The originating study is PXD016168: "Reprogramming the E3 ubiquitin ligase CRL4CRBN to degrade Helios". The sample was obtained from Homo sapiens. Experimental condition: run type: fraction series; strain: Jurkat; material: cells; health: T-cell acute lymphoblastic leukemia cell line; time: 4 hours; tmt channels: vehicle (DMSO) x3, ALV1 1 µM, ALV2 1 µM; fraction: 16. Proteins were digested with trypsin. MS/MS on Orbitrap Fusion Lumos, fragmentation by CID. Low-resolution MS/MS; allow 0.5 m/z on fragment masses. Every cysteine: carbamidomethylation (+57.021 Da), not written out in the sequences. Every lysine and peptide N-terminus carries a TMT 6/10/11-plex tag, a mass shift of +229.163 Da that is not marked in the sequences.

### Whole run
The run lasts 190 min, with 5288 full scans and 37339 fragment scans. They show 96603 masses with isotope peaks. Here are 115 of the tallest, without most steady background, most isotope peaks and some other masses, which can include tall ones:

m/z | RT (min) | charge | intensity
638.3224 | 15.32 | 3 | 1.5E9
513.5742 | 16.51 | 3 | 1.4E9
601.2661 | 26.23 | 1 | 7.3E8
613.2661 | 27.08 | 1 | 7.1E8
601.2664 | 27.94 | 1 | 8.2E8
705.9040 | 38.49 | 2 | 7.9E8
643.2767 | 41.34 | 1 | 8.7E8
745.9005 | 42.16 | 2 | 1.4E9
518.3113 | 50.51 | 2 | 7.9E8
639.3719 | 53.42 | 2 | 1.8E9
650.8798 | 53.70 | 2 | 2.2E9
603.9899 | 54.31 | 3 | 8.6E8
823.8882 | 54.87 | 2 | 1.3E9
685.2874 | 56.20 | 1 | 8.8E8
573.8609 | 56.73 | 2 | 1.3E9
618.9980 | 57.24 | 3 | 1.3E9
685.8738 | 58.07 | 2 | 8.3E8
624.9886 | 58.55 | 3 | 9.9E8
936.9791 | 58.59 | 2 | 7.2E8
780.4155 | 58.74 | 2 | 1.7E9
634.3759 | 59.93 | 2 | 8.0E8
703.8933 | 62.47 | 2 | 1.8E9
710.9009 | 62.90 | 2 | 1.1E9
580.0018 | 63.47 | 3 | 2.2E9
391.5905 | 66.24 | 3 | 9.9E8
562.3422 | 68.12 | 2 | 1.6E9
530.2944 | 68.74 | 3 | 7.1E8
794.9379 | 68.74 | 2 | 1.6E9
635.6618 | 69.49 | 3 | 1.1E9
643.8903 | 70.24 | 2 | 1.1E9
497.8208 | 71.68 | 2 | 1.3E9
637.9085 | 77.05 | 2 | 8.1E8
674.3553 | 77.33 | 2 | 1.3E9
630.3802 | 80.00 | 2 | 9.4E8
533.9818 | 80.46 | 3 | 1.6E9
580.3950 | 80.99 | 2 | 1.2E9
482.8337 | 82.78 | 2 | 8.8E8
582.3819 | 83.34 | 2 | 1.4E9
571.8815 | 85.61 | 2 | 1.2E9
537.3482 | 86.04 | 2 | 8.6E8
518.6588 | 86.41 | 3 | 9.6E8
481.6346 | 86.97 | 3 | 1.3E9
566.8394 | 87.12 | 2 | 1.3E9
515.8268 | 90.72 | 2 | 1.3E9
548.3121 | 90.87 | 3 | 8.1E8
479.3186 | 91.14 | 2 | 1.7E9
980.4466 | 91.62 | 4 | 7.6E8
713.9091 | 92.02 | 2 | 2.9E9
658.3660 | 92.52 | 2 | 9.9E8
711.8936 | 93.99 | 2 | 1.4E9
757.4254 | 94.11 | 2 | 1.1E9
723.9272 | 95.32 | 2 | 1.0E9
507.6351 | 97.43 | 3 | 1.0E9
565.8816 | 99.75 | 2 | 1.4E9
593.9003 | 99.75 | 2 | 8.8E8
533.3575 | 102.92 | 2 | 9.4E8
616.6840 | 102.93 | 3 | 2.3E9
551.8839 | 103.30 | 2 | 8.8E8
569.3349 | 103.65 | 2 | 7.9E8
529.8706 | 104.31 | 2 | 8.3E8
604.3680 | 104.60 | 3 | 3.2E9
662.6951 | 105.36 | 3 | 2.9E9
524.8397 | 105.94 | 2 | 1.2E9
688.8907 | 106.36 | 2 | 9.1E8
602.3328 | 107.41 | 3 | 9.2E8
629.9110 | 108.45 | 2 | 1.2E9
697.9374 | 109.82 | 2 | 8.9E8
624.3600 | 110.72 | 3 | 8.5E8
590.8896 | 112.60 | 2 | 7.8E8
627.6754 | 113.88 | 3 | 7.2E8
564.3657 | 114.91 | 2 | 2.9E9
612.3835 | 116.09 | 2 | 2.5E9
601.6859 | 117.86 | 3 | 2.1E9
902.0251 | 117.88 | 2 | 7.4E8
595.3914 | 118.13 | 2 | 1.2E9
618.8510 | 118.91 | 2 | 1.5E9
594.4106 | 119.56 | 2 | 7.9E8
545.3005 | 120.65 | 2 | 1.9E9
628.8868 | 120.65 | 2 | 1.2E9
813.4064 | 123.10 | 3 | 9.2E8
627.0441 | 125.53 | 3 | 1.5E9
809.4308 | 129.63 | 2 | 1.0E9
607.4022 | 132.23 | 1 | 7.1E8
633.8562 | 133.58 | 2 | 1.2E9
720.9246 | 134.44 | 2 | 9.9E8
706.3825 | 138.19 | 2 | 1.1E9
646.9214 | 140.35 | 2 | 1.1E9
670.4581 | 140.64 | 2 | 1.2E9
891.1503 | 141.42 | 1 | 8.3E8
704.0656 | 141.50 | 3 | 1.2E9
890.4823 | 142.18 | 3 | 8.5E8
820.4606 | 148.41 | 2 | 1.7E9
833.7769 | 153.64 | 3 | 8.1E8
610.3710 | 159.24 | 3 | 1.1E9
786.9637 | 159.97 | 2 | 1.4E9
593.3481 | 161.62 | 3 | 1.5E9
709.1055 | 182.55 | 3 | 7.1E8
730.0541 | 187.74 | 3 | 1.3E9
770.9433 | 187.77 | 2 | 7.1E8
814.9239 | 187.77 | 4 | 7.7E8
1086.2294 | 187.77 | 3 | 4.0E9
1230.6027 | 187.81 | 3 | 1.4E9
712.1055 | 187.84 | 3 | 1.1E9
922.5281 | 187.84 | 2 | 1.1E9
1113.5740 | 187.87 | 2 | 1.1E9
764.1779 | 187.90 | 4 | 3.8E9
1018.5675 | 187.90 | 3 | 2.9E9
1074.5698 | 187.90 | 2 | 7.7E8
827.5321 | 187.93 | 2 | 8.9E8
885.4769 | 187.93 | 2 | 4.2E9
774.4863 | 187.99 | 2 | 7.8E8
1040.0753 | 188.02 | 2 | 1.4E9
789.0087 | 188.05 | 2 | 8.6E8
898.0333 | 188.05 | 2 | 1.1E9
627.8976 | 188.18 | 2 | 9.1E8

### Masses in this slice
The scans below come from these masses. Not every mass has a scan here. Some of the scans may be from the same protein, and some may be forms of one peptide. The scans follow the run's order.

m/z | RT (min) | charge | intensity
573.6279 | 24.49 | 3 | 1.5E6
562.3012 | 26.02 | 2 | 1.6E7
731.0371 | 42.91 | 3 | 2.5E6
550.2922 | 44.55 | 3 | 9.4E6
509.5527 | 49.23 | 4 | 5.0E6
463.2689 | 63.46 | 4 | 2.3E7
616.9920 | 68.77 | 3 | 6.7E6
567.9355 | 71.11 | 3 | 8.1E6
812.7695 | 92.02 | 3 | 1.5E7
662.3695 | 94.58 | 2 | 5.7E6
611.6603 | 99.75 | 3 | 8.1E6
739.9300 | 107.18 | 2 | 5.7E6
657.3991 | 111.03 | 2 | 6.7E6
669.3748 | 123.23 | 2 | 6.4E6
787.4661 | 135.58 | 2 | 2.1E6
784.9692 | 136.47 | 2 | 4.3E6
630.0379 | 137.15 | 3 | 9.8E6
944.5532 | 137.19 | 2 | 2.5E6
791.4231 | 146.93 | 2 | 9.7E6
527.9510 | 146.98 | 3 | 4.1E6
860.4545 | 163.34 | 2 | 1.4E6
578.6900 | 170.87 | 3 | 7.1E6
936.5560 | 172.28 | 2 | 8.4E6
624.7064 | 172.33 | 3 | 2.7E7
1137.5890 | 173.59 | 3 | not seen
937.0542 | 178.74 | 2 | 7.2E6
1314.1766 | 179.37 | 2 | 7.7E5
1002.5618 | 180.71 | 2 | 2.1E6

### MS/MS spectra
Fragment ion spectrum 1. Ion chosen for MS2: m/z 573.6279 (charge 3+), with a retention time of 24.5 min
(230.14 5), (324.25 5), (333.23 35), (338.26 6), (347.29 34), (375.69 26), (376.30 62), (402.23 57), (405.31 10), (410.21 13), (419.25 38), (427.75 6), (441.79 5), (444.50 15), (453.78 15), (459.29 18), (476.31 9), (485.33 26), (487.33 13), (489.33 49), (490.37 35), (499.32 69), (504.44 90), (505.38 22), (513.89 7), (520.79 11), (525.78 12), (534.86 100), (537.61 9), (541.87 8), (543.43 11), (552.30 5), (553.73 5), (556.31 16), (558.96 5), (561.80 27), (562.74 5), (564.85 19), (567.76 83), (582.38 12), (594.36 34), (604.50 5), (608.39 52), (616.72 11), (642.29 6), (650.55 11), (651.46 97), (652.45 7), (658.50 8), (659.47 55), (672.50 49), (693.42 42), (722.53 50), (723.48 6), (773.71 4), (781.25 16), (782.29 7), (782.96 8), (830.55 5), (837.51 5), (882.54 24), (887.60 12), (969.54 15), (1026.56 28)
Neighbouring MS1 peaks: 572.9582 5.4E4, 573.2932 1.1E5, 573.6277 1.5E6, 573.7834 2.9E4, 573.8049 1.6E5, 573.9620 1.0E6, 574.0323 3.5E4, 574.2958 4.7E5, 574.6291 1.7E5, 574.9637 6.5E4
Fragment annotation: 230.14 = b3 2+, 347.29 = b5 2+, 375.69 = b6 2+, 376.30 = y1, 402.23 = b2, 410.21 = b7-H2O 2+, 419.25 = b7 2+, 441.79 = y5 2+, 459.29 = b3, 476.31 = y6-H2O 2+, 485.33 = y6 2+, 487.33 = y2-NH3, 499.32 = b8 2+, 504.44 = y2, 505.38 = y2 isotope, 513.89 = y7 2+, 525.78 = b9-H2O 2+, 534.86 = b9 2+, 556.31 = b4, 567.76 = parent-H2O 3+, 582.38 = y8 2+, 608.39 = b10 2+, 650.55 = y10-H2O 2+, 651.46 = y3, 652.45 = y3 isotope, 659.47 = y10 2+, 672.50 = b11 2+, 693.42 = b5, 722.53 = y4, 723.48 = y4 isotope, 837.51 = b7, 882.54 = y5, 969.54 = y6, 1026.56 = y7
Putative IDs:
1. GDGPHGSCAFQK - 99%
Protein: Protein mono-ADP-ribosyltransferase PARP12 (PARP12, Q9H0J9)

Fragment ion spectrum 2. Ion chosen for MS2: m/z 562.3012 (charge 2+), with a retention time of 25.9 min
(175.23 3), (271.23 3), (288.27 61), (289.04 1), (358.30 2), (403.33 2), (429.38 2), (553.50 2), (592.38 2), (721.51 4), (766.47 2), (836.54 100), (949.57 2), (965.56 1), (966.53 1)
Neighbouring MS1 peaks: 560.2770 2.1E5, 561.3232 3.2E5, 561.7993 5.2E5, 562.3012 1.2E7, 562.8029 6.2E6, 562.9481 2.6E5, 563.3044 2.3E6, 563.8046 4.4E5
Fragment annotation: 175.23 = y1, 271.23 = y2-NH3, 288.27 = y2, 358.30 = b1, 403.33 = y3, 429.38 = b2, 553.50 = parent-H2O 2+, 592.38 = b3, 721.51 = b4, 766.47 = y6, 836.54 = b5, 949.57 = b6
Putative IDs:
1. QAYEDLR - 75%
2. QAYEDIR - 25%
Protein: Structural maintenance of chromosomes protein 4 (SMC4, Q9NTJ3) (or a close relative)

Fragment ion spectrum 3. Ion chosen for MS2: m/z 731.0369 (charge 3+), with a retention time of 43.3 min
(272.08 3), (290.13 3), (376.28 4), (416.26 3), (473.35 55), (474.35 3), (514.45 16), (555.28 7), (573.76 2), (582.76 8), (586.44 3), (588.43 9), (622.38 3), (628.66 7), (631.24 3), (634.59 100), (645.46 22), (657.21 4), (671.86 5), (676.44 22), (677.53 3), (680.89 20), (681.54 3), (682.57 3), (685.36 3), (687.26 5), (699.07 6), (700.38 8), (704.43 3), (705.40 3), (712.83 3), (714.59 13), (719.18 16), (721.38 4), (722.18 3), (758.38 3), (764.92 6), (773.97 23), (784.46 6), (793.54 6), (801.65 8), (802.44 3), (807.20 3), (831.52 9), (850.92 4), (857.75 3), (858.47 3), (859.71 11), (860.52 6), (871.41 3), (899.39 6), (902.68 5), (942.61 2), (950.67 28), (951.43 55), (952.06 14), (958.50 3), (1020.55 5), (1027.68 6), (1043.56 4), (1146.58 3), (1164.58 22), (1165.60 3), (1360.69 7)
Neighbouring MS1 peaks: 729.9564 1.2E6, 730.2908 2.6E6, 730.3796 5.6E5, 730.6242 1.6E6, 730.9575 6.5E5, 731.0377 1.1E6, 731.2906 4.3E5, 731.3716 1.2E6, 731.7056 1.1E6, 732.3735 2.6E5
Fragment annotation: 376.28 = y1, 416.26 = y6 2+, 473.35 = y2, 474.35 = y2 isotope, 514.45 = y8 2+, 586.44 = y10 2+, 588.43 = y3, 622.38 = b10-H2O 2+, 645.46 = y4, 671.86 = b11-H2O 2+, 676.44 = b4, 677.53 = b4 isotope, 680.89 = b11 2+, 721.38 = b12-H2O 2+, 758.38 = y13 2+, 764.92 = b13-H2O 2+, 773.97 = b13 2+, 831.52 = y6, 850.92 = b15-H2O 2+, 859.71 = b15 2+, 1020.55 = b7, 1027.68 = y8, 1146.58 = b9-H2O, 1164.58 = b9, 1165.60 = b9 isotope, 1360.69 = b11
Putative IDs:
1. TESEPSCGSPVVSGDPK - 99%
Protein: Forkhead box protein N3 (FOXN3, O00409)

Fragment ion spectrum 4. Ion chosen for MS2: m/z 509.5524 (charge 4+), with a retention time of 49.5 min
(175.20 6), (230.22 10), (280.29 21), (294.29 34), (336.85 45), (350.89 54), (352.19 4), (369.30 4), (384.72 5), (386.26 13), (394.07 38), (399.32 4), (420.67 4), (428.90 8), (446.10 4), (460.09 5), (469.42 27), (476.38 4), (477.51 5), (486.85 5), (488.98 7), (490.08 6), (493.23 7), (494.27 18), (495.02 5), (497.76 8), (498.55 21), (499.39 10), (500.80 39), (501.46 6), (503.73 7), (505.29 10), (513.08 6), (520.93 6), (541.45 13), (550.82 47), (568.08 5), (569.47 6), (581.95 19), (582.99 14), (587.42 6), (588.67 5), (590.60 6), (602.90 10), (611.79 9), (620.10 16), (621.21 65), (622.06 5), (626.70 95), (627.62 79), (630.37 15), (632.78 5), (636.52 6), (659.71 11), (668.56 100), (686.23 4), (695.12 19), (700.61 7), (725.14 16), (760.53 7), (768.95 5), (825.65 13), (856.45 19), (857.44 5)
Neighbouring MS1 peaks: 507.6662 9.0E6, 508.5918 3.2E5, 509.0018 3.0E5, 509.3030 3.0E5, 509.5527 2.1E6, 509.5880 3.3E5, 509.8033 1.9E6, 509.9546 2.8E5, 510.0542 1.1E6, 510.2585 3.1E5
Fragment annotation: 175.20 = y1, 294.29 = b1 2+, 350.89 = b2 2+, 386.26 = y3, 394.07 = b6 3+, 428.90 = y7 2+, 469.42 = b8 3+, 505.29 = parent-H2O 4+, 550.82 = b10 3+, 587.42 = b1, 590.60 = b6 2+, 620.10 = y10 2+, 621.21 = b12 3+, 630.37 = y5, 668.56 = y11 2+, 700.61 = b2, 725.14 = y12 2+, 768.95 = b9 2+, 825.65 = b10 2+, 856.45 = y7, 857.44 = y7 isotope
Putative IDs:
1. KIPPERPEMLPNR - 99%
Protein: SH3 domain-containing kinase-binding protein 1 (SH3KBP1, Q96B97)

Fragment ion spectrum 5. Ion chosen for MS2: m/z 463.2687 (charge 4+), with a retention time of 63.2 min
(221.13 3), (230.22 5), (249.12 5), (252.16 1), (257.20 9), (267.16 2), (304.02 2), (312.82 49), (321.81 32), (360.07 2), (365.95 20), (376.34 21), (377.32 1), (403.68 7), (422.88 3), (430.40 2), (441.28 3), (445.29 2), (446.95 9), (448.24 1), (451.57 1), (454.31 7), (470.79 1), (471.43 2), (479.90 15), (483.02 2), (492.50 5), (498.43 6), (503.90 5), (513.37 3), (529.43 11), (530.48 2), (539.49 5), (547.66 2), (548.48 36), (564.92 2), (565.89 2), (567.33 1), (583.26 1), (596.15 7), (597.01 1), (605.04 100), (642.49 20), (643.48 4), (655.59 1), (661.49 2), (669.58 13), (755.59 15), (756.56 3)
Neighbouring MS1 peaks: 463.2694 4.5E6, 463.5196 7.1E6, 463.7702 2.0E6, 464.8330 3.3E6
Fragment annotation: 257.20 = y2 2+, 321.81 = y3 2+ or b4 2+, 365.95 = y7 3+, 376.34 = y1, 377.32 = y1 isotope, 422.88 = y5 2+, 446.95 = b6 2+, 479.90 = y6 2+, 503.90 = b7 2+, 513.37 = y2, 529.43 = b3, 530.48 = b3 isotope, 548.48 = y7 2+, 605.04 = y8 2+ or b9 2+, 642.49 = b4 or y3, 669.58 = b10 2+, 755.59 = b5, 756.56 = b5 isotope
Putative IDs:
1. LSVLIHNSDEHK - 99%
Protein: Structural maintenance of chromosomes protein 4 (SMC4, Q9NTJ3)

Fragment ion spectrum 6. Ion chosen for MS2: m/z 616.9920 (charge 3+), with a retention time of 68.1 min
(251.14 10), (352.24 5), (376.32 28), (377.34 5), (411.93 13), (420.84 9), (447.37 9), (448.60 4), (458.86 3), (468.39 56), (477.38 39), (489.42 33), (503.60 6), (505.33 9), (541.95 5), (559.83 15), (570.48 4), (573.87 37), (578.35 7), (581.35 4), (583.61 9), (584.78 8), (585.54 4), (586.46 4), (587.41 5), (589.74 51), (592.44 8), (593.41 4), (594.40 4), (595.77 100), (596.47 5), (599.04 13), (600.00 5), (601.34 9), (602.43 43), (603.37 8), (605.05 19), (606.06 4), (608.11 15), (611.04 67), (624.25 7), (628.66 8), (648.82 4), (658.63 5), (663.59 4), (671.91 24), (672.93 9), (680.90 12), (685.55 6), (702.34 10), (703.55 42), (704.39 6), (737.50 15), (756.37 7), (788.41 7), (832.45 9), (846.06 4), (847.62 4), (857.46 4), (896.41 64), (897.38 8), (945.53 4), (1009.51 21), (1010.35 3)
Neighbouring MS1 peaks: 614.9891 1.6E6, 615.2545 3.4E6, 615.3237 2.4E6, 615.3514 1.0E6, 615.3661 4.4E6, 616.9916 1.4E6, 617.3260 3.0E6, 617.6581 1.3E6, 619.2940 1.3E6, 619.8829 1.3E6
Fragment annotation: 376.32 = y1, 377.34 = y1 isotope, 411.93 = y5-H2O 2+, 420.84 = y5 2+, 468.39 = y6-H2O 2+, 477.38 = y6 2+ or a2, 489.42 = y2, 505.33 = b2 or b6 2+, 573.87 = b7 2+, 602.43 = y3, 603.37 = y3 isotope, 611.04 = parent-H2O 3+, 671.91 = b9-H2O 2+, 680.90 = b9 2+, 685.55 = y4-H2O, 703.55 = y4, 704.39 = y4 isotope, 737.50 = b10 2+, 896.41 = b5, 897.38 = b5 isotope, 1009.51 = b6, 1010.35 = b6 isotope
Putative IDs:
1. CDM(ox)EDIHTLLK - 99%
Protein: TBC1 domain family member 4 (TBC1D4, O60343)

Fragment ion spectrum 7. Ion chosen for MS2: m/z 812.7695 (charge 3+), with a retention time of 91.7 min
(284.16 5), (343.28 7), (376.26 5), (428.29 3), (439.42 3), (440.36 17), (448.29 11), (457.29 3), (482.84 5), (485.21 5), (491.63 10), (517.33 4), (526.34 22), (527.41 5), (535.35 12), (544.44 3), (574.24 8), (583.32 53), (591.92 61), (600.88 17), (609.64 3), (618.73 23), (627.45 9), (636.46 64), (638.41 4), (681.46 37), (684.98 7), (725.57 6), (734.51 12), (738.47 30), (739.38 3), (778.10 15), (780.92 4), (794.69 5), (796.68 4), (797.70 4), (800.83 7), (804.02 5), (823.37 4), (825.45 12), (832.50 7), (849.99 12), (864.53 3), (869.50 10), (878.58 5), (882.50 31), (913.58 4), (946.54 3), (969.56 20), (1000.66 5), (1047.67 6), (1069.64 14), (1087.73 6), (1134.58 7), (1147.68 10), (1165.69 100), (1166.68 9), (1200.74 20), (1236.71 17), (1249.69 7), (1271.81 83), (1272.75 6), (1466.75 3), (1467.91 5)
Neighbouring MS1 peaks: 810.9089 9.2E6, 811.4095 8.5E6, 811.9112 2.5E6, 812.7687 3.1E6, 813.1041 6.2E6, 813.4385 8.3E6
Fragment annotation: 343.28 = y3, 440.36 = b2, 485.21 = y11 2+, 583.32 = y13 2+, 600.88 = b10 2+, 618.73 = y14 2+, 636.46 = b11 2+, 638.41 = b4, 681.46 = y7, 684.98 = b12 2+, 734.51 = b13 2+, 738.47 = y8, 739.38 = y8 isotope, 778.10 = b14 2+, 797.70 = b15-H2O 2+, 804.02 = y18-H2O 2+, 825.45 = y9, 849.99 = b16 2+, 864.53 = y10-H2O, 869.50 = b17-H2O 2+, 878.58 = b17 2+, 882.50 = y10, 913.58 = b7, 946.54 = b19-H2O 2+, 969.56 = y11, 1000.66 = b8, 1047.67 = b21 2+, 1069.64 = b9-H2O, 1087.73 = b9, 1147.68 = y13-H2O, 1165.69 = y13, 1166.68 = y13 isotope, 1200.74 = b10, 1236.71 = y14, 1271.81 = b11, 1272.75 = b11 isotope, 1467.91 = b13
Putative IDs:
1. PLPTSSTSSLAPVSGSGPGPSPAR - 99%
Protein: E1A-binding protein p400 (EP400, Q96L91)

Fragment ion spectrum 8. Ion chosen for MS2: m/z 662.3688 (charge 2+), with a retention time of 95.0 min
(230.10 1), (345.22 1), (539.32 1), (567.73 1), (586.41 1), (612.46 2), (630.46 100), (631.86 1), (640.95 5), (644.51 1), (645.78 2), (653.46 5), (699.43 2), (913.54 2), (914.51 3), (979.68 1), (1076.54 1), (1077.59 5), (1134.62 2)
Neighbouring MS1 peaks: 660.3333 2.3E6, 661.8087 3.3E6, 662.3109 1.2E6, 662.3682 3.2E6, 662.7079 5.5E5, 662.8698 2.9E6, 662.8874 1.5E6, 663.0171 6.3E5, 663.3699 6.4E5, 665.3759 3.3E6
Fragment annotation: 653.46 = parent-H2O 2+, 699.43 = b4
Putative IDs:
1. DQIIFM(ox)VGR - 90%
Protein: Serine/threonine-protein kinase B-raf (BRAF, P15056) (or a close relative)

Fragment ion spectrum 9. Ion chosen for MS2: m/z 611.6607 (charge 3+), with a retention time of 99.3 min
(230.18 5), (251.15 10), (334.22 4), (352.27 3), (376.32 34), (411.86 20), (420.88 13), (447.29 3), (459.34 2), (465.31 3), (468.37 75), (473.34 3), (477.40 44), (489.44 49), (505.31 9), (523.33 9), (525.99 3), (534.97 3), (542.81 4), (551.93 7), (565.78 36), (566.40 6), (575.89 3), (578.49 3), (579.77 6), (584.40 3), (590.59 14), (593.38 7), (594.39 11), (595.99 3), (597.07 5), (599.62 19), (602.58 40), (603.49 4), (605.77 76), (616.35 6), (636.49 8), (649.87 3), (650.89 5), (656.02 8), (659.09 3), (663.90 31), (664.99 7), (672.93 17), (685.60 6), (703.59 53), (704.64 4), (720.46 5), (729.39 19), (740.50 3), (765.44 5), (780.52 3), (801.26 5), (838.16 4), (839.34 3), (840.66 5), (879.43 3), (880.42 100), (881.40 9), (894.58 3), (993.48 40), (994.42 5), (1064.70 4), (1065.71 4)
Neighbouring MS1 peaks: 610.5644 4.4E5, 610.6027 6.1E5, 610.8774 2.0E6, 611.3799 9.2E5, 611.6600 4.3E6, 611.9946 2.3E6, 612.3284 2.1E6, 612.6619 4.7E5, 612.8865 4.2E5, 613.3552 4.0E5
Relative to scan 6, the neutral mass is about 15.99 Da lighter. Recurring here: scan 6's y1, y2, y3, y4 and y5 2+. Shifted by that mass, divided by the ion's charge: that scan's b5 to 880.42, b6 to 993.48, b7 2+ to 565.78, b9 2+ to 672.93, b10 2+ to 729.39.
Fragment annotation: 376.32 = y1, 411.86 = y5-H2O 2+, 420.88 = y5 2+, 477.40 = y6 2+ or a2, 489.44 = y2, 505.31 = b2, 534.97 = y7 2+, 565.78 = b7 2+, 590.59 = y8-H2O 2+, 599.62 = y8 2+, 602.58 = y3, 603.49 = y3 isotope, 605.77 = parent-H2O 3+, 616.35 = b8 2+, 636.49 = b3, 656.02 = y9-H2O 2+, 663.90 = b9-H2O 2+, 672.93 = b9 2+, 685.60 = y4-H2O, 703.59 = y4, 704.64 = y4 isotope, 729.39 = b10 2+, 765.44 = b4, 840.66 = y5, 880.42 = b5, 881.40 = b5 isotope, 993.48 = b6, 994.42 = b6 isotope
Putative IDs:
1. CDMEDIHTLLK - 99%
Protein: TBC1 domain family member 4 (TBC1D4, O60343)

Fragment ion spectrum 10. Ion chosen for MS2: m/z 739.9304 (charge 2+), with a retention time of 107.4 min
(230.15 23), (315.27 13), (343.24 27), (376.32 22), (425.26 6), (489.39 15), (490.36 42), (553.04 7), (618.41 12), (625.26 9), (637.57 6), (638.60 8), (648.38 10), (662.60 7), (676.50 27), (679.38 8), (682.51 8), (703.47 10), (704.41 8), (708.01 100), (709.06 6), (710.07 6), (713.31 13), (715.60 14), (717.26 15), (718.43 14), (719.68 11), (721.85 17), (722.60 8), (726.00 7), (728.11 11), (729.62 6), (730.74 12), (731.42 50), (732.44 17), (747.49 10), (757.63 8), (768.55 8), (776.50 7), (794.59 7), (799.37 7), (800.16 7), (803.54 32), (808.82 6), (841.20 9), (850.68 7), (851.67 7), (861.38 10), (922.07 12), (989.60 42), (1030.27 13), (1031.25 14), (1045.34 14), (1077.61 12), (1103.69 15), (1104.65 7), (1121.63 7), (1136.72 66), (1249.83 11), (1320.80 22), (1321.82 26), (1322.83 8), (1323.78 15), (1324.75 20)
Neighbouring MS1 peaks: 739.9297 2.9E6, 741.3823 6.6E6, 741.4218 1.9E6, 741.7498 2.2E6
Fragment annotation: 315.27 = a1, 343.24 = b1, 376.32 = y1, 490.36 = y2 or b2, 618.41 = y3, 648.38 = a3, 676.50 = b3, 729.62 = b4-H2O, 731.42 = parent-H2O 2+, 732.44 = y4, 747.49 = b4, 803.54 = y5, 989.60 = y6, 1103.69 = b7, 1104.65 = b7 isotope, 1136.72 = y7
Putative IDs:
1. IFWANQNK - 99%
Protein: Mediator of RNA polymerase II transcription subunit 12-like protein (MED12L, Q86YW9)

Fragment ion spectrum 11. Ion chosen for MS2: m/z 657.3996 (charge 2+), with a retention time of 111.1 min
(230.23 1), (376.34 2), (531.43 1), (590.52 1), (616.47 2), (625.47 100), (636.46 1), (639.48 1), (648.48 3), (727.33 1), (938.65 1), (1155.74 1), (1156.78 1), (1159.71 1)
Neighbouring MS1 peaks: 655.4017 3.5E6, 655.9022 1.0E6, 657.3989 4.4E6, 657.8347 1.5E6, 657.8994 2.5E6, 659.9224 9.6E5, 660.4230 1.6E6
Fragment annotation: 376.34 = y1, 531.43 = b3, 636.46 = y3, 648.48 = parent-H2O 2+, 938.65 = b6
Putative IDs:
1. STLM(ox)FLK - 90%
Protein: Protein N-terminal asparagine amidohydrolase (NTAN1, Q96AB6)

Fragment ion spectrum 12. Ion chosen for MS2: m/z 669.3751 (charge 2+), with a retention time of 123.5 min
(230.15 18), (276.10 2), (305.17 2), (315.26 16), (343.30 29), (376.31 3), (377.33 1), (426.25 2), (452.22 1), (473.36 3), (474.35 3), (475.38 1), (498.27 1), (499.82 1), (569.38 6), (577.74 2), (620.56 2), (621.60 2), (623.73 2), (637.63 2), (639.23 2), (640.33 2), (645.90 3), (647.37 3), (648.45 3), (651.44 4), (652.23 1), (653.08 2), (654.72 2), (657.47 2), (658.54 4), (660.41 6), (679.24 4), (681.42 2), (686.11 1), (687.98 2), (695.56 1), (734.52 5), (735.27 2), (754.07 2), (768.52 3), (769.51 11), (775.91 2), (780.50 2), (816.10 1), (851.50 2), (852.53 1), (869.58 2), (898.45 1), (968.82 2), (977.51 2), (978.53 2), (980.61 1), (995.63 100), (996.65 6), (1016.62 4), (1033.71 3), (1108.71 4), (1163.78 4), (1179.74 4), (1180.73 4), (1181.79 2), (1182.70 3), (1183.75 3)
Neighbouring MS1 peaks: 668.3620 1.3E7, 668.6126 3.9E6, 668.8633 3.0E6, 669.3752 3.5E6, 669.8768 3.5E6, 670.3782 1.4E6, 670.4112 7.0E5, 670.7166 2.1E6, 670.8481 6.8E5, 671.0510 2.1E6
Fragment annotation: 315.26 = a1, 343.30 = b1, 569.38 = b3, 640.33 = b4, 660.41 = parent-H2O 2+, 681.42 = y5-NH3, 768.52 = b5, 769.51 = y6, 869.58 = b6, 995.63 = y8, 996.65 = y8 isotope, 1016.62 = b7, 1163.78 = b8
Putative IDs:
1. IPEAQTFFR - 99%
Protein: Spatacsin (SPG11, Q96JI7)

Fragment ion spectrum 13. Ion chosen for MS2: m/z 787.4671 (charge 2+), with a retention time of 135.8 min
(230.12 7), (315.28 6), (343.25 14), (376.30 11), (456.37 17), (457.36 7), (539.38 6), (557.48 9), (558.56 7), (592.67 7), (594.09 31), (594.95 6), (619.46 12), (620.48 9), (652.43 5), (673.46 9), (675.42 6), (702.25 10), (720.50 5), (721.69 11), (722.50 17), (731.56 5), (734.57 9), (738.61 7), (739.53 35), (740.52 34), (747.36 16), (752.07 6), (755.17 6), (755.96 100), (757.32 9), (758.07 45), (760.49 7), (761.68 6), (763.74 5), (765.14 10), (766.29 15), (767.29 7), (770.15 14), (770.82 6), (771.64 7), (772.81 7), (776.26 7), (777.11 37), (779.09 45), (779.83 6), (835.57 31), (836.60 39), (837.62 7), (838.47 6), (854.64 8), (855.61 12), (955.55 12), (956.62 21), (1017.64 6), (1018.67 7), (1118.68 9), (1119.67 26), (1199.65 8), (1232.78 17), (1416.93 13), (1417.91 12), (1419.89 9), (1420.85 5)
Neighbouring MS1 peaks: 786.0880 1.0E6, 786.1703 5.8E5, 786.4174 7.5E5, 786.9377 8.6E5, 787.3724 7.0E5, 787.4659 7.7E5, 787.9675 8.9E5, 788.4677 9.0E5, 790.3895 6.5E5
Fragment annotation: 315.28 = a1, 343.25 = b1, 376.30 = y1, 456.37 = b2, 457.36 = b2 isotope, 557.48 = b3, 652.43 = y3, 720.50 = b4, 722.50 = y4-NH3, 739.53 = y4, 835.57 = b5, 854.64 = y5, 1018.67 = b7-NH3, 1118.68 = y7
Putative IDs:
1. LLTYN(deam)SLYK - 99%
Protein: Helicase MOV-10 (MOV10, Q9HCE1)

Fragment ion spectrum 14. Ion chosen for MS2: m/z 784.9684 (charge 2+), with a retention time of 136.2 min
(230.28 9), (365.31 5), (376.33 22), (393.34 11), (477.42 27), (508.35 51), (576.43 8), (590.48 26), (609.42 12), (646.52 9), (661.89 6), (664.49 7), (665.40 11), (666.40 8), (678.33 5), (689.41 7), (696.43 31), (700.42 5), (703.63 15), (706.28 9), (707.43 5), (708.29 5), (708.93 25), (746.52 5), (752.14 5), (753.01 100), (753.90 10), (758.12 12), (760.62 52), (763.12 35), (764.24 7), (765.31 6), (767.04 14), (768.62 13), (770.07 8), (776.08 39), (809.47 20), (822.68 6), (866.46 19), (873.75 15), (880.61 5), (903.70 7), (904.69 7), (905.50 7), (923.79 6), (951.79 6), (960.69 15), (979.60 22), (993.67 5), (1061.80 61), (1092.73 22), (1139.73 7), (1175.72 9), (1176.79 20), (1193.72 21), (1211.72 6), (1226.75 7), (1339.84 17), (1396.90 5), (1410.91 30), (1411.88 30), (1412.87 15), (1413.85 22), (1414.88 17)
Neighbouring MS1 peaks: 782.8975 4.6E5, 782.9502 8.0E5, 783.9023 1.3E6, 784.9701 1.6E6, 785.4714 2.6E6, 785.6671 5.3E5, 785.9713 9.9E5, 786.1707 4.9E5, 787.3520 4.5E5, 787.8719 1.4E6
Fragment annotation: 365.31 = a1, 376.33 = y1, 393.34 = b1, 477.42 = y2, 508.35 = b2, 590.48 = y3, 609.42 = b3, 678.33 = b4-H2O, 696.43 = b4, 703.63 = y4, 760.62 = y5, 776.08 = parent-H2O 2+, 809.47 = b5, 866.46 = b6, 873.75 = y6, 960.69 = y7, 979.60 = b7, 1061.80 = y8, 1092.73 = b8, 1175.72 = b9-H2O, 1176.79 = y9, 1193.72 = b9
Putative IDs:
1. YDTSLGLLTK - 99%
Protein: Transcription factor E2F3 (E2F3, O00716) (or a close relative)

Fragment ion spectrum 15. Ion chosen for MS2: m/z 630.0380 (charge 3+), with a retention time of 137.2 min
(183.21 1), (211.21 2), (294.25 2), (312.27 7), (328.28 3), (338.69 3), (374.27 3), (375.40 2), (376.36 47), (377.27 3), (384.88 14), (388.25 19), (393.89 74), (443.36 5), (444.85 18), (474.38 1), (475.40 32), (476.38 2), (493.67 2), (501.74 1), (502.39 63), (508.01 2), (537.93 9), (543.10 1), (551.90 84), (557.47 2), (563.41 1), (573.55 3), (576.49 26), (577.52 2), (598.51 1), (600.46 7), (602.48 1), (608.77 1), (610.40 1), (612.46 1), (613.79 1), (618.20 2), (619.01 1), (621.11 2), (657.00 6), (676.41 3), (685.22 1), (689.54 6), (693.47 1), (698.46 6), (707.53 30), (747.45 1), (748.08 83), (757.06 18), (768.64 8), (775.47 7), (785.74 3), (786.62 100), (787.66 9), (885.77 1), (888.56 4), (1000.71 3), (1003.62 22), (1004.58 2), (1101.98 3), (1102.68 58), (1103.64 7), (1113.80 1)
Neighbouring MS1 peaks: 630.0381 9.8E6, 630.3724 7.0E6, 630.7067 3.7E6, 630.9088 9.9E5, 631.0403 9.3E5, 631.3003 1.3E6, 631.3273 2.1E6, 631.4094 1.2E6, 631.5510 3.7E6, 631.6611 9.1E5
Fragment annotation: 376.36 = y1, 377.27 = y1 isotope, 384.88 = y5-H2O 2+, 388.25 = b5 2+, 393.89 = y5 2+, 443.36 = y6 2+, 444.85 = b6 2+, 475.40 = y2, 476.38 = y2 isotope, 502.39 = b7 2+, 551.90 = b8 2+, 576.49 = y3, 577.52 = y3 isotope, 600.46 = b9 2+, 657.00 = b10 2+, 676.41 = b4, 689.54 = y4, 698.46 = b11-H2O 2+, 707.53 = b11 2+, 748.08 = b12-H2O 2+, 757.06 = b12 2+, 768.64 = y5-H2O, 775.47 = b5, 786.62 = y5, 787.66 = y5 isotope, 888.56 = b6, 1000.71 = y7, 1003.62 = b7, 1004.58 = b7 isotope, 1102.68 = b8, 1103.64 = b8 isotope, 1113.80 = y8
Putative IDs:
1. GM(ox)NQVLDVPLTVK - 99%
Protein: tRNA-dihydrouridine(47) synthase [NAD(P)(+)]-like (DUS3L, Q96G46)

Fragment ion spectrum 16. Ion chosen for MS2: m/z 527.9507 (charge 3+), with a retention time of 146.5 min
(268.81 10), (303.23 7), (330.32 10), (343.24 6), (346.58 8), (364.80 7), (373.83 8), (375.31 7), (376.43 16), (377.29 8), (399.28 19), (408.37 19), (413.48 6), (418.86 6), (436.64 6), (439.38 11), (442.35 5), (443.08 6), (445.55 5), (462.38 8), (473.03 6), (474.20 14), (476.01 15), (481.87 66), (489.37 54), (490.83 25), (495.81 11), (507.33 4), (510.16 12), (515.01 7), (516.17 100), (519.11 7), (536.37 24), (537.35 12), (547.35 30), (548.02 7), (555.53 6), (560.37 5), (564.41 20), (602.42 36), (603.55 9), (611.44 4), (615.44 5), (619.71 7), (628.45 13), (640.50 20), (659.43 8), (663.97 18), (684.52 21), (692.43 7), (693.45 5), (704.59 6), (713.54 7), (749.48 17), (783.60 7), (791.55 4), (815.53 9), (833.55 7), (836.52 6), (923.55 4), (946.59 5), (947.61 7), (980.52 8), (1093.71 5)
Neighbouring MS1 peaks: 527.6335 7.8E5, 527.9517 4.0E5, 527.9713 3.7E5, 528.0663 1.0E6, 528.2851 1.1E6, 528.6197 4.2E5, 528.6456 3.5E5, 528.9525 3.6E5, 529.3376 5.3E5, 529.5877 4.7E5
Fragment annotation: 303.23 = y2, 330.32 = b4 2+, 373.83 = b5 2+, 375.31 = y5 2+, 408.37 = b6-H2O 2+, 418.86 = y6 2+, 462.38 = y7 2+, 474.20 = b2, 481.87 = b7-H2O 2+, 489.37 = y3, 490.83 = b7 2+, 547.35 = b8 2+, 602.42 = y4, 640.50 = b9 2+, 659.43 = b4, 704.59 = b10 2+, 749.48 = y5, 815.53 = b6-H2O, 833.55 = b6, 836.52 = y6, 923.55 = y7, 980.52 = b7, 1093.71 = b8
Putative IDs:
1. FPGQSSFLWQR - 99%
Protein: Torsin-1A-interacting protein 2 (TOR1AIP2, Q8NFQ8)

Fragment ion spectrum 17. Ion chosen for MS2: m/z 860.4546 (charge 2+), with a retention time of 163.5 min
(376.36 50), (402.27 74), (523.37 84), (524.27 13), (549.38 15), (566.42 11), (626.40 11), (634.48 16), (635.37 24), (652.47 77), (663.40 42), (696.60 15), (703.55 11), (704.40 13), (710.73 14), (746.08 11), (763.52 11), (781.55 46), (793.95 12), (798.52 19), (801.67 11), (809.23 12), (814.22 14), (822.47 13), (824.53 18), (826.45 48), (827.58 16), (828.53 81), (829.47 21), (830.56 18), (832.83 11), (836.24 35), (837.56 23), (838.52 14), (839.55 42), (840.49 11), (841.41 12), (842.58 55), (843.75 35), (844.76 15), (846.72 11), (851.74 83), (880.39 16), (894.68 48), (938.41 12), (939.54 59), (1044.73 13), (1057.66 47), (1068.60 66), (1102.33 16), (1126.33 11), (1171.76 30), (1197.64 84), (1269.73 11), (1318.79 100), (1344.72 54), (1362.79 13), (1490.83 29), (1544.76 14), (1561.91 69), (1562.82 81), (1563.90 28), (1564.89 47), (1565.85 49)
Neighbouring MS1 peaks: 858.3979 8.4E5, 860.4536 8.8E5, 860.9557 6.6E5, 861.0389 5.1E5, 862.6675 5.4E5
Fragment annotation: 376.36 = y1, 402.27 = b2, 523.37 = y2, 524.27 = y2 isotope, 549.38 = b3, 634.48 = y3-H2O, 635.37 = a4, 652.47 = y3, 663.40 = b4, 763.52 = y4-H2O, 781.55 = y4, 798.52 = a5, 826.45 = b5, 827.58 = b5 isotope, 851.74 = parent-H2O 2+, 894.68 = y5, 939.54 = b6, 1057.66 = y6, 1068.60 = b7, 1171.76 = y7, 1197.64 = b8, 1318.79 = y8, 1344.72 = b9
Putative IDs:
1. GDFNYLEEFK - 99%
Protein: Spatacsin (SPG11, Q96JI7)

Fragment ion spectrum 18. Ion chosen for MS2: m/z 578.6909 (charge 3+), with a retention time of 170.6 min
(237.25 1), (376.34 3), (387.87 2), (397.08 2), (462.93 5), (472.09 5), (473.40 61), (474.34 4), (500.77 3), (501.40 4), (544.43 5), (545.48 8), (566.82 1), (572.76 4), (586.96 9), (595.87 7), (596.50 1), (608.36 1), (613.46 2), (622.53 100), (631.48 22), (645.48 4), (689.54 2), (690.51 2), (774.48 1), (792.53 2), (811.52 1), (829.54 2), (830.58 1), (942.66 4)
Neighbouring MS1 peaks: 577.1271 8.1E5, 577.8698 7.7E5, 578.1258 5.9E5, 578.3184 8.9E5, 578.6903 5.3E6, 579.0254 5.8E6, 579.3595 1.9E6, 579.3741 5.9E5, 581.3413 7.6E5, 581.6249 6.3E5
Fragment annotation: 376.34 = y1, 462.93 = b7-H2O 2+, 472.09 = b7 2+, 473.40 = y2, 474.34 = y2 isotope, 544.43 = y3, 545.48 = b8 2+, 572.76 = parent-H2O 3+, 586.96 = b9-H2O 2+, 595.87 = b9 2+, 622.53 = b10-H2O 2+, 631.48 = b10 2+, 645.48 = y4, 792.53 = y5, 829.54 = b6, 830.58 = b6 isotope, 942.66 = b7
Putative IDs:
1. LLQGTSIFTAPK - 99%
Protein: Helicase MOV-10 (MOV10, Q9HCE1)

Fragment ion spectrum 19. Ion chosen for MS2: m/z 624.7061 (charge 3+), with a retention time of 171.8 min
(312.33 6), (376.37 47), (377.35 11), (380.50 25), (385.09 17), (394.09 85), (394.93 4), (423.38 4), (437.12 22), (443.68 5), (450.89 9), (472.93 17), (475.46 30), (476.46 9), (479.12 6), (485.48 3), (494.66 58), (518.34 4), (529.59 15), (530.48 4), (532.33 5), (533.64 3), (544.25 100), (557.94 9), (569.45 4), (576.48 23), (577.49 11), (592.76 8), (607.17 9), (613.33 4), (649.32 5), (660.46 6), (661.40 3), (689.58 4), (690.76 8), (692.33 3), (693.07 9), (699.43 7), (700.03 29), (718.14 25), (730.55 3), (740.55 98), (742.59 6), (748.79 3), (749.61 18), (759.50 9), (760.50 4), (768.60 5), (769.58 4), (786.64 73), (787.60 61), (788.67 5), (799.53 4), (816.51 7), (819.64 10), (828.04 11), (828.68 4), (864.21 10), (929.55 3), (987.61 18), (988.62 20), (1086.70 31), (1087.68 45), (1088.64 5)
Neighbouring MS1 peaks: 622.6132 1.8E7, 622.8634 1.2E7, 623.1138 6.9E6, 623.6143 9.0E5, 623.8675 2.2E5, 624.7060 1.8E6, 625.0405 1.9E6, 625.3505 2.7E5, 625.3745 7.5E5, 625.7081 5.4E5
Against scan 15, this peptide measures about 16.00 Da lighter. Shared peaks include scan 15's y1, y2, y3, y4, y5 and y5 2+. Shifted by that mass, divided by the ion's charge: scan 15's b4 to 660.46, b5 to 759.50, b5 2+ to 380.50, b6 2+ to 437.12, b7 to 987.61.
Fragment annotation: 376.37 = y1, 377.35 = y1 isotope, 380.50 = b5 2+, 394.09 = y5 2+, 437.12 = b6 2+, 475.46 = y2, 476.46 = y2 isotope, 485.48 = b7-H2O 2+, 494.66 = b7 2+, 532.33 = b3, 544.25 = b8 2+, 576.48 = y3, 577.49 = y3 isotope, 607.17 = y9 2+, 660.46 = b4, 661.40 = b4 isotope, 689.58 = y4, 759.50 = b5, 760.50 = b5 isotope, 768.60 = y5-H2O, 786.64 = y5, 987.61 = b7, 1086.70 = b8
Putative IDs:
1. GMNQVLDVPLTVK - 99%
Protein: tRNA-dihydrouridine(47) synthase [NAD(P)(+)]-like (DUS3L, Q96G46)

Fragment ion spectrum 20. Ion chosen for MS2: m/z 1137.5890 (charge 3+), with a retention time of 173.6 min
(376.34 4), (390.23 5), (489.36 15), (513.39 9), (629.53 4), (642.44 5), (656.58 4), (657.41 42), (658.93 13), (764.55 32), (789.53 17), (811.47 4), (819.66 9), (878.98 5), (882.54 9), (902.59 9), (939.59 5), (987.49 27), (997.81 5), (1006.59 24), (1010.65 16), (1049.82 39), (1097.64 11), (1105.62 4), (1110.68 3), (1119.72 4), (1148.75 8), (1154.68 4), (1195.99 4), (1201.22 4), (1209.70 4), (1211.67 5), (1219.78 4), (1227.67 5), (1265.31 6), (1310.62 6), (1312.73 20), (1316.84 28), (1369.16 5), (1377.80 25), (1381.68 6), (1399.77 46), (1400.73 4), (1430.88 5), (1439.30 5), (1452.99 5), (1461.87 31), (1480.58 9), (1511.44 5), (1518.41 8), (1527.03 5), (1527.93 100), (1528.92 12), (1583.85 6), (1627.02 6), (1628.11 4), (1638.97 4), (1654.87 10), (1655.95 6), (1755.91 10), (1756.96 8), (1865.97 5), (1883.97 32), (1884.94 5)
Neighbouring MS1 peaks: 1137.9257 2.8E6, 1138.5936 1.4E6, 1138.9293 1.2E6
Fragment annotation: 376.34 = y1, 390.23 = b1, 489.36 = b2, 513.39 = y2, 629.53 = a4, 642.44 = y3, 657.41 = b4, 658.93 = y9 2+, 764.55 = y11 2+, 789.53 = y4, 811.47 = b6, 882.54 = b7, 902.59 = y5, 939.59 = b8, 997.81 = y16-H2O 2+, 1006.59 = y16 2+, 1010.65 = b9, 1049.82 = y6, 1097.64 = b10, 1148.75 = y7, 1154.68 = b11, 1201.22 = y21 2+, 1211.67 = b12, 1219.78 = y8, 1227.67 = y22-H2O 2+, 1265.31 = y23 2+, 1312.73 = b13, 1316.84 = y9, 1377.80 = y26 2+, 1381.68 = b14-H2O, 1399.77 = b14, 1400.73 = b14 isotope, 1430.88 = y10, 1452.99 = y28-H2O 2+, 1461.87 = y28 2+, 1511.44 = y29 2+, 1518.41 = b29 2+, 1527.93 = y11, 1528.92 = y11 isotope, 1583.85 = b16, 1638.97 = y12-NH3, 1654.87 = b17, 1755.91 = b18, 1865.97 = b19-H2O, 1883.97 = b19, 1884.94 = b19 isotope
Putative IDs:
1. CVPAPGAGASGGTSPSATQPNPAVFIFEHK - 99%
Protein: TBC1 domain family member 4 (TBC1D4, O60343)

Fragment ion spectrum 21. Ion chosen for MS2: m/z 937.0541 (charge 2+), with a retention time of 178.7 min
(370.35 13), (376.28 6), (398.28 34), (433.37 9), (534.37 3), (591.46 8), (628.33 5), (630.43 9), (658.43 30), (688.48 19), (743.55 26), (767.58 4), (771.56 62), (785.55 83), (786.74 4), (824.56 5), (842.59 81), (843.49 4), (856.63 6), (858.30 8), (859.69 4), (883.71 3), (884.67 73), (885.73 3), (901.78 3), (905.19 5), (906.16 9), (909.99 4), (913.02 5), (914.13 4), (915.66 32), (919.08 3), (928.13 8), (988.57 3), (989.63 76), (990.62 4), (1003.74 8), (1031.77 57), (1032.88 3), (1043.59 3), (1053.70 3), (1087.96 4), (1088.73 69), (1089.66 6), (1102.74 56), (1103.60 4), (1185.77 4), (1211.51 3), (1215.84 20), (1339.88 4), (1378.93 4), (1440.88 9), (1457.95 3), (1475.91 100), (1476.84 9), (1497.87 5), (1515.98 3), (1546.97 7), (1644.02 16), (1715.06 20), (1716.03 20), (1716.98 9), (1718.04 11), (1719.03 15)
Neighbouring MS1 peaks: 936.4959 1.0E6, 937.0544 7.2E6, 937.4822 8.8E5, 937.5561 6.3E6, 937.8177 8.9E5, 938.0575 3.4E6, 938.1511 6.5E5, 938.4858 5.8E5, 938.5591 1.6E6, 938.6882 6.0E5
Fragment annotation: 370.35 = a2, 376.28 = y1, 398.28 = b2, 433.37 = y2, 534.37 = y3, 591.46 = y4, 630.43 = a4, 658.43 = b4, 688.48 = y5, 743.55 = a5, 767.58 = y6-H2O, 771.56 = b5, 785.55 = y6, 786.74 = y6 isotope, 824.56 = y7-H2O, 842.59 = y7, 843.49 = y7 isotope, 856.63 = a6, 884.67 = b6, 885.73 = b6 isotope, 928.13 = parent-H2O 2+, 989.63 = y8, 990.62 = y8 isotope, 1003.74 = a7, 1031.77 = b7, 1032.88 = b7 isotope, 1088.73 = b8, 1089.66 = b8 isotope, 1102.74 = y9, 1103.60 = y9 isotope, 1185.77 = b9, 1215.84 = y10, 1339.88 = b11, 1378.93 = y11, 1440.88 = b12, 1457.95 = y12-H2O, 1475.91 = y12, 1476.84 = y12 isotope, 1497.87 = b13, 1546.97 = y13
Putative IDs:
1. PAPYIIFGPPGTGK - 99%
Protein: Helicase MOV-10 (MOV10, Q9HCE1)

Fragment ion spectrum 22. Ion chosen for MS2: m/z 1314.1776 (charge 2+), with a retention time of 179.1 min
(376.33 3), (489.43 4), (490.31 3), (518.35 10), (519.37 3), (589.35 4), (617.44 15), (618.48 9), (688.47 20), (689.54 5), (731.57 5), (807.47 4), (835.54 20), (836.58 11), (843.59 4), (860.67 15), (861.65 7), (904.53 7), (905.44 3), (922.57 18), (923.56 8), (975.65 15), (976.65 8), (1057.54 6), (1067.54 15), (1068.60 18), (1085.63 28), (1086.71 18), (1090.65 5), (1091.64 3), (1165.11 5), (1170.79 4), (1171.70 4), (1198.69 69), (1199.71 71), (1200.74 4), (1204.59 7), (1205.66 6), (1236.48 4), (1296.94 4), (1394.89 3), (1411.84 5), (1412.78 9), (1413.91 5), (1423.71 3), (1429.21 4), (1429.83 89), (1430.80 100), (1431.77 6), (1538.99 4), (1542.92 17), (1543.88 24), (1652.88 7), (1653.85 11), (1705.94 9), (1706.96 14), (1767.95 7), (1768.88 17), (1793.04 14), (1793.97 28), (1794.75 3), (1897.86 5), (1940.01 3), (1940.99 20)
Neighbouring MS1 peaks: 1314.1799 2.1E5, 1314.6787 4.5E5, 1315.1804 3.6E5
Fragment annotation: 376.33 = y1, 489.43 = y2, 518.35 = b2, 519.37 = b2 isotope, 589.35 = a3, 617.44 = b3, 618.48 = y3, 688.47 = b4, 689.54 = b4 isotope, 731.57 = y4, 807.47 = a5, 835.54 = b5, 836.58 = b5 isotope, 843.59 = y5-NH3, 860.67 = y5, 861.65 = y5 isotope, 904.53 = b6-H2O, 922.57 = b6, 923.56 = b6 isotope, 975.65 = y6, 976.65 = y6 isotope, 1057.54 = a7, 1067.54 = b7-H2O, 1068.60 = b7-NH3, 1085.63 = b7, 1086.71 = b7 isotope, 1090.65 = y7, 1091.64 = y7 isotope, 1170.79 = a8, 1198.69 = b8, 1204.59 = y8, 1205.66 = y8 isotope, 1411.84 = y10-H2O, 1412.78 = y10-NH3, 1413.91 = y10-NH3 isotope, 1423.71 = b10, 1429.83 = y10, 1430.80 = y10 isotope, 1542.92 = y11, 1652.88 = b12, 1705.94 = y12, 1767.95 = b13, 1793.04 = y13, 1940.01 = y14
Putative IDs:
1. CQVAFSYLPQNDDELELK - 99%
Protein: SH3 domain-containing kinase-binding protein 1 (SH3KBP1, Q96B97)

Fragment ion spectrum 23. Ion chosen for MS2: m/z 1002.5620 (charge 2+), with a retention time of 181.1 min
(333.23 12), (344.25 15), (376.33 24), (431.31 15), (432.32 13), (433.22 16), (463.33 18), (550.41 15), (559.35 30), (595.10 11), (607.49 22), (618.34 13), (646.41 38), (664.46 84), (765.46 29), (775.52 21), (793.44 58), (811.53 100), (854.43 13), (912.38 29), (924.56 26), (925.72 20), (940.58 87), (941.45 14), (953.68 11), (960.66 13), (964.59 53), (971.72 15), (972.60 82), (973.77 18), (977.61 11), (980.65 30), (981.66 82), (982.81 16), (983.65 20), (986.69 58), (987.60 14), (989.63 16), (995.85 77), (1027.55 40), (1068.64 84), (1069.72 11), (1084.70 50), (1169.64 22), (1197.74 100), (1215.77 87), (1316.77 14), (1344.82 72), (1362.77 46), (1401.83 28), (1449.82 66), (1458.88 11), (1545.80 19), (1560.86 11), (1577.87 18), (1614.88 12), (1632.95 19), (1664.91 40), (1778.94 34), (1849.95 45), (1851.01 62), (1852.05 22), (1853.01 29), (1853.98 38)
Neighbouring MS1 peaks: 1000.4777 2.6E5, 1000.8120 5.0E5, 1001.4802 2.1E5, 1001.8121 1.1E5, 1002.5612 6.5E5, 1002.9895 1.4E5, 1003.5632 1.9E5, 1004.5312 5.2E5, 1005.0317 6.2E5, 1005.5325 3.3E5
Fragment annotation: no assignments
Putative IDs: unknown

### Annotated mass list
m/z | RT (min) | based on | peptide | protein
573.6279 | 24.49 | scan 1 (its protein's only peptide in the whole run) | GDGPHGSCAFQK | PARP12 (rests on one peptide)
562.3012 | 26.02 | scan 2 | QAYEDLR (I or L uncertain) | SMC4 (or a close relative)
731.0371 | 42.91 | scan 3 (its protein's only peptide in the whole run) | TESEPSCGSPVVSGDPK | FOXN3 (rests on one peptide)
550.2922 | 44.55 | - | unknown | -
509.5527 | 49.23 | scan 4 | KIPPERPEMLPNR | SH3KBP1
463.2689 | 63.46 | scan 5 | LSVLIHNSDEHK | SMC4
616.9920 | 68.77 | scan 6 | CDM(ox)EDIHTLLK | TBC1D4
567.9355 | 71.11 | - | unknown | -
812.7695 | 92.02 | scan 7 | PLPTSSTSSLAPVSGSGPGPSPAR | EP400
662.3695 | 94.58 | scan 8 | DQIIFM(ox)VGR | BRAF (or a close relative)
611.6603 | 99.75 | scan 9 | CDMEDIHTLLK | TBC1D4
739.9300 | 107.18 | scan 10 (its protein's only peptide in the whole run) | IFWANQNK | MED12L (rests on one peptide)
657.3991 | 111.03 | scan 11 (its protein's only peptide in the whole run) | STLM(ox)FLK | NTAN1 (rests on one peptide)
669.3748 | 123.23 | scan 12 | IPEAQTFFR | SPG11
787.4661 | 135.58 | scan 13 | LLTYN(deam)SLYK | MOV10
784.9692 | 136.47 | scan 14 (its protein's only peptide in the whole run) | YDTSLGLLTK | E2F3 (or a close relative) (rests on one peptide)
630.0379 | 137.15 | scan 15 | GM(ox)NQVLDVPLTVK | DUS3L
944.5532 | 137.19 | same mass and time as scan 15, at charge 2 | GM(ox)NQVLDVPLTVK | DUS3L
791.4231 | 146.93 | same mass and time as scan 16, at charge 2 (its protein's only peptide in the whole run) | FPGQSSFLWQR | TOR1AIP2 (rests on one peptide)
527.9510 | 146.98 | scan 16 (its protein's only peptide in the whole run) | FPGQSSFLWQR | TOR1AIP2 (rests on one peptide)
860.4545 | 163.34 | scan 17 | GDFNYLEEFK | SPG11
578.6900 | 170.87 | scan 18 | LLQGTSIFTAPK | MOV10
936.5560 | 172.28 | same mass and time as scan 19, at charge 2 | GMNQVLDVPLTVK | DUS3L
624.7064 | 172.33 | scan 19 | GMNQVLDVPLTVK | DUS3L
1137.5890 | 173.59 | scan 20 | CVPAPGAGASGGTSPSATQPNPAVFIFEHK | TBC1D4
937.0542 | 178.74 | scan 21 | PAPYIIFGPPGTGK | MOV10
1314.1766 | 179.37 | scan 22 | CQVAFSYLPQNDDELELK | SH3KBP1
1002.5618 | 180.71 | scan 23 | unknown | -

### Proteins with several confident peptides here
- Scans 2 and 5: 2 peptides of Structural maintenance of chromosomes protein 4 (SMC4, Q9NTJ3). These scans cover residues 142-153 and 1122-1128 of its 1288 residues. 1 of the peptides could also come from a close relative.
- Scans 4 and 22: 2 peptides of SH3 domain-containing kinase-binding protein 1 (SH3KBP1, Q96B97). These scans cover residues 103-120 and 363-375 of its 665 residues.
- Scans 6, 9 and 20: 2 peptides of TBC1 domain family member 4 (TBC1D4, O60343). These scans cover residues 93-122 and 906-916 of its 1298 residues.
- Scans 12 and 17: 2 peptides of Spatacsin (SPG11, Q96JI7). These scans cover residues 701-709 and 2359-2368 of its 2443 residues.
- Scans 13, 18 and 21: 3 peptides of Helicase MOV-10 (MOV10, Q9HCE1). These scans cover residues 307-318, 517-530 and 706-714 of its 1003 residues.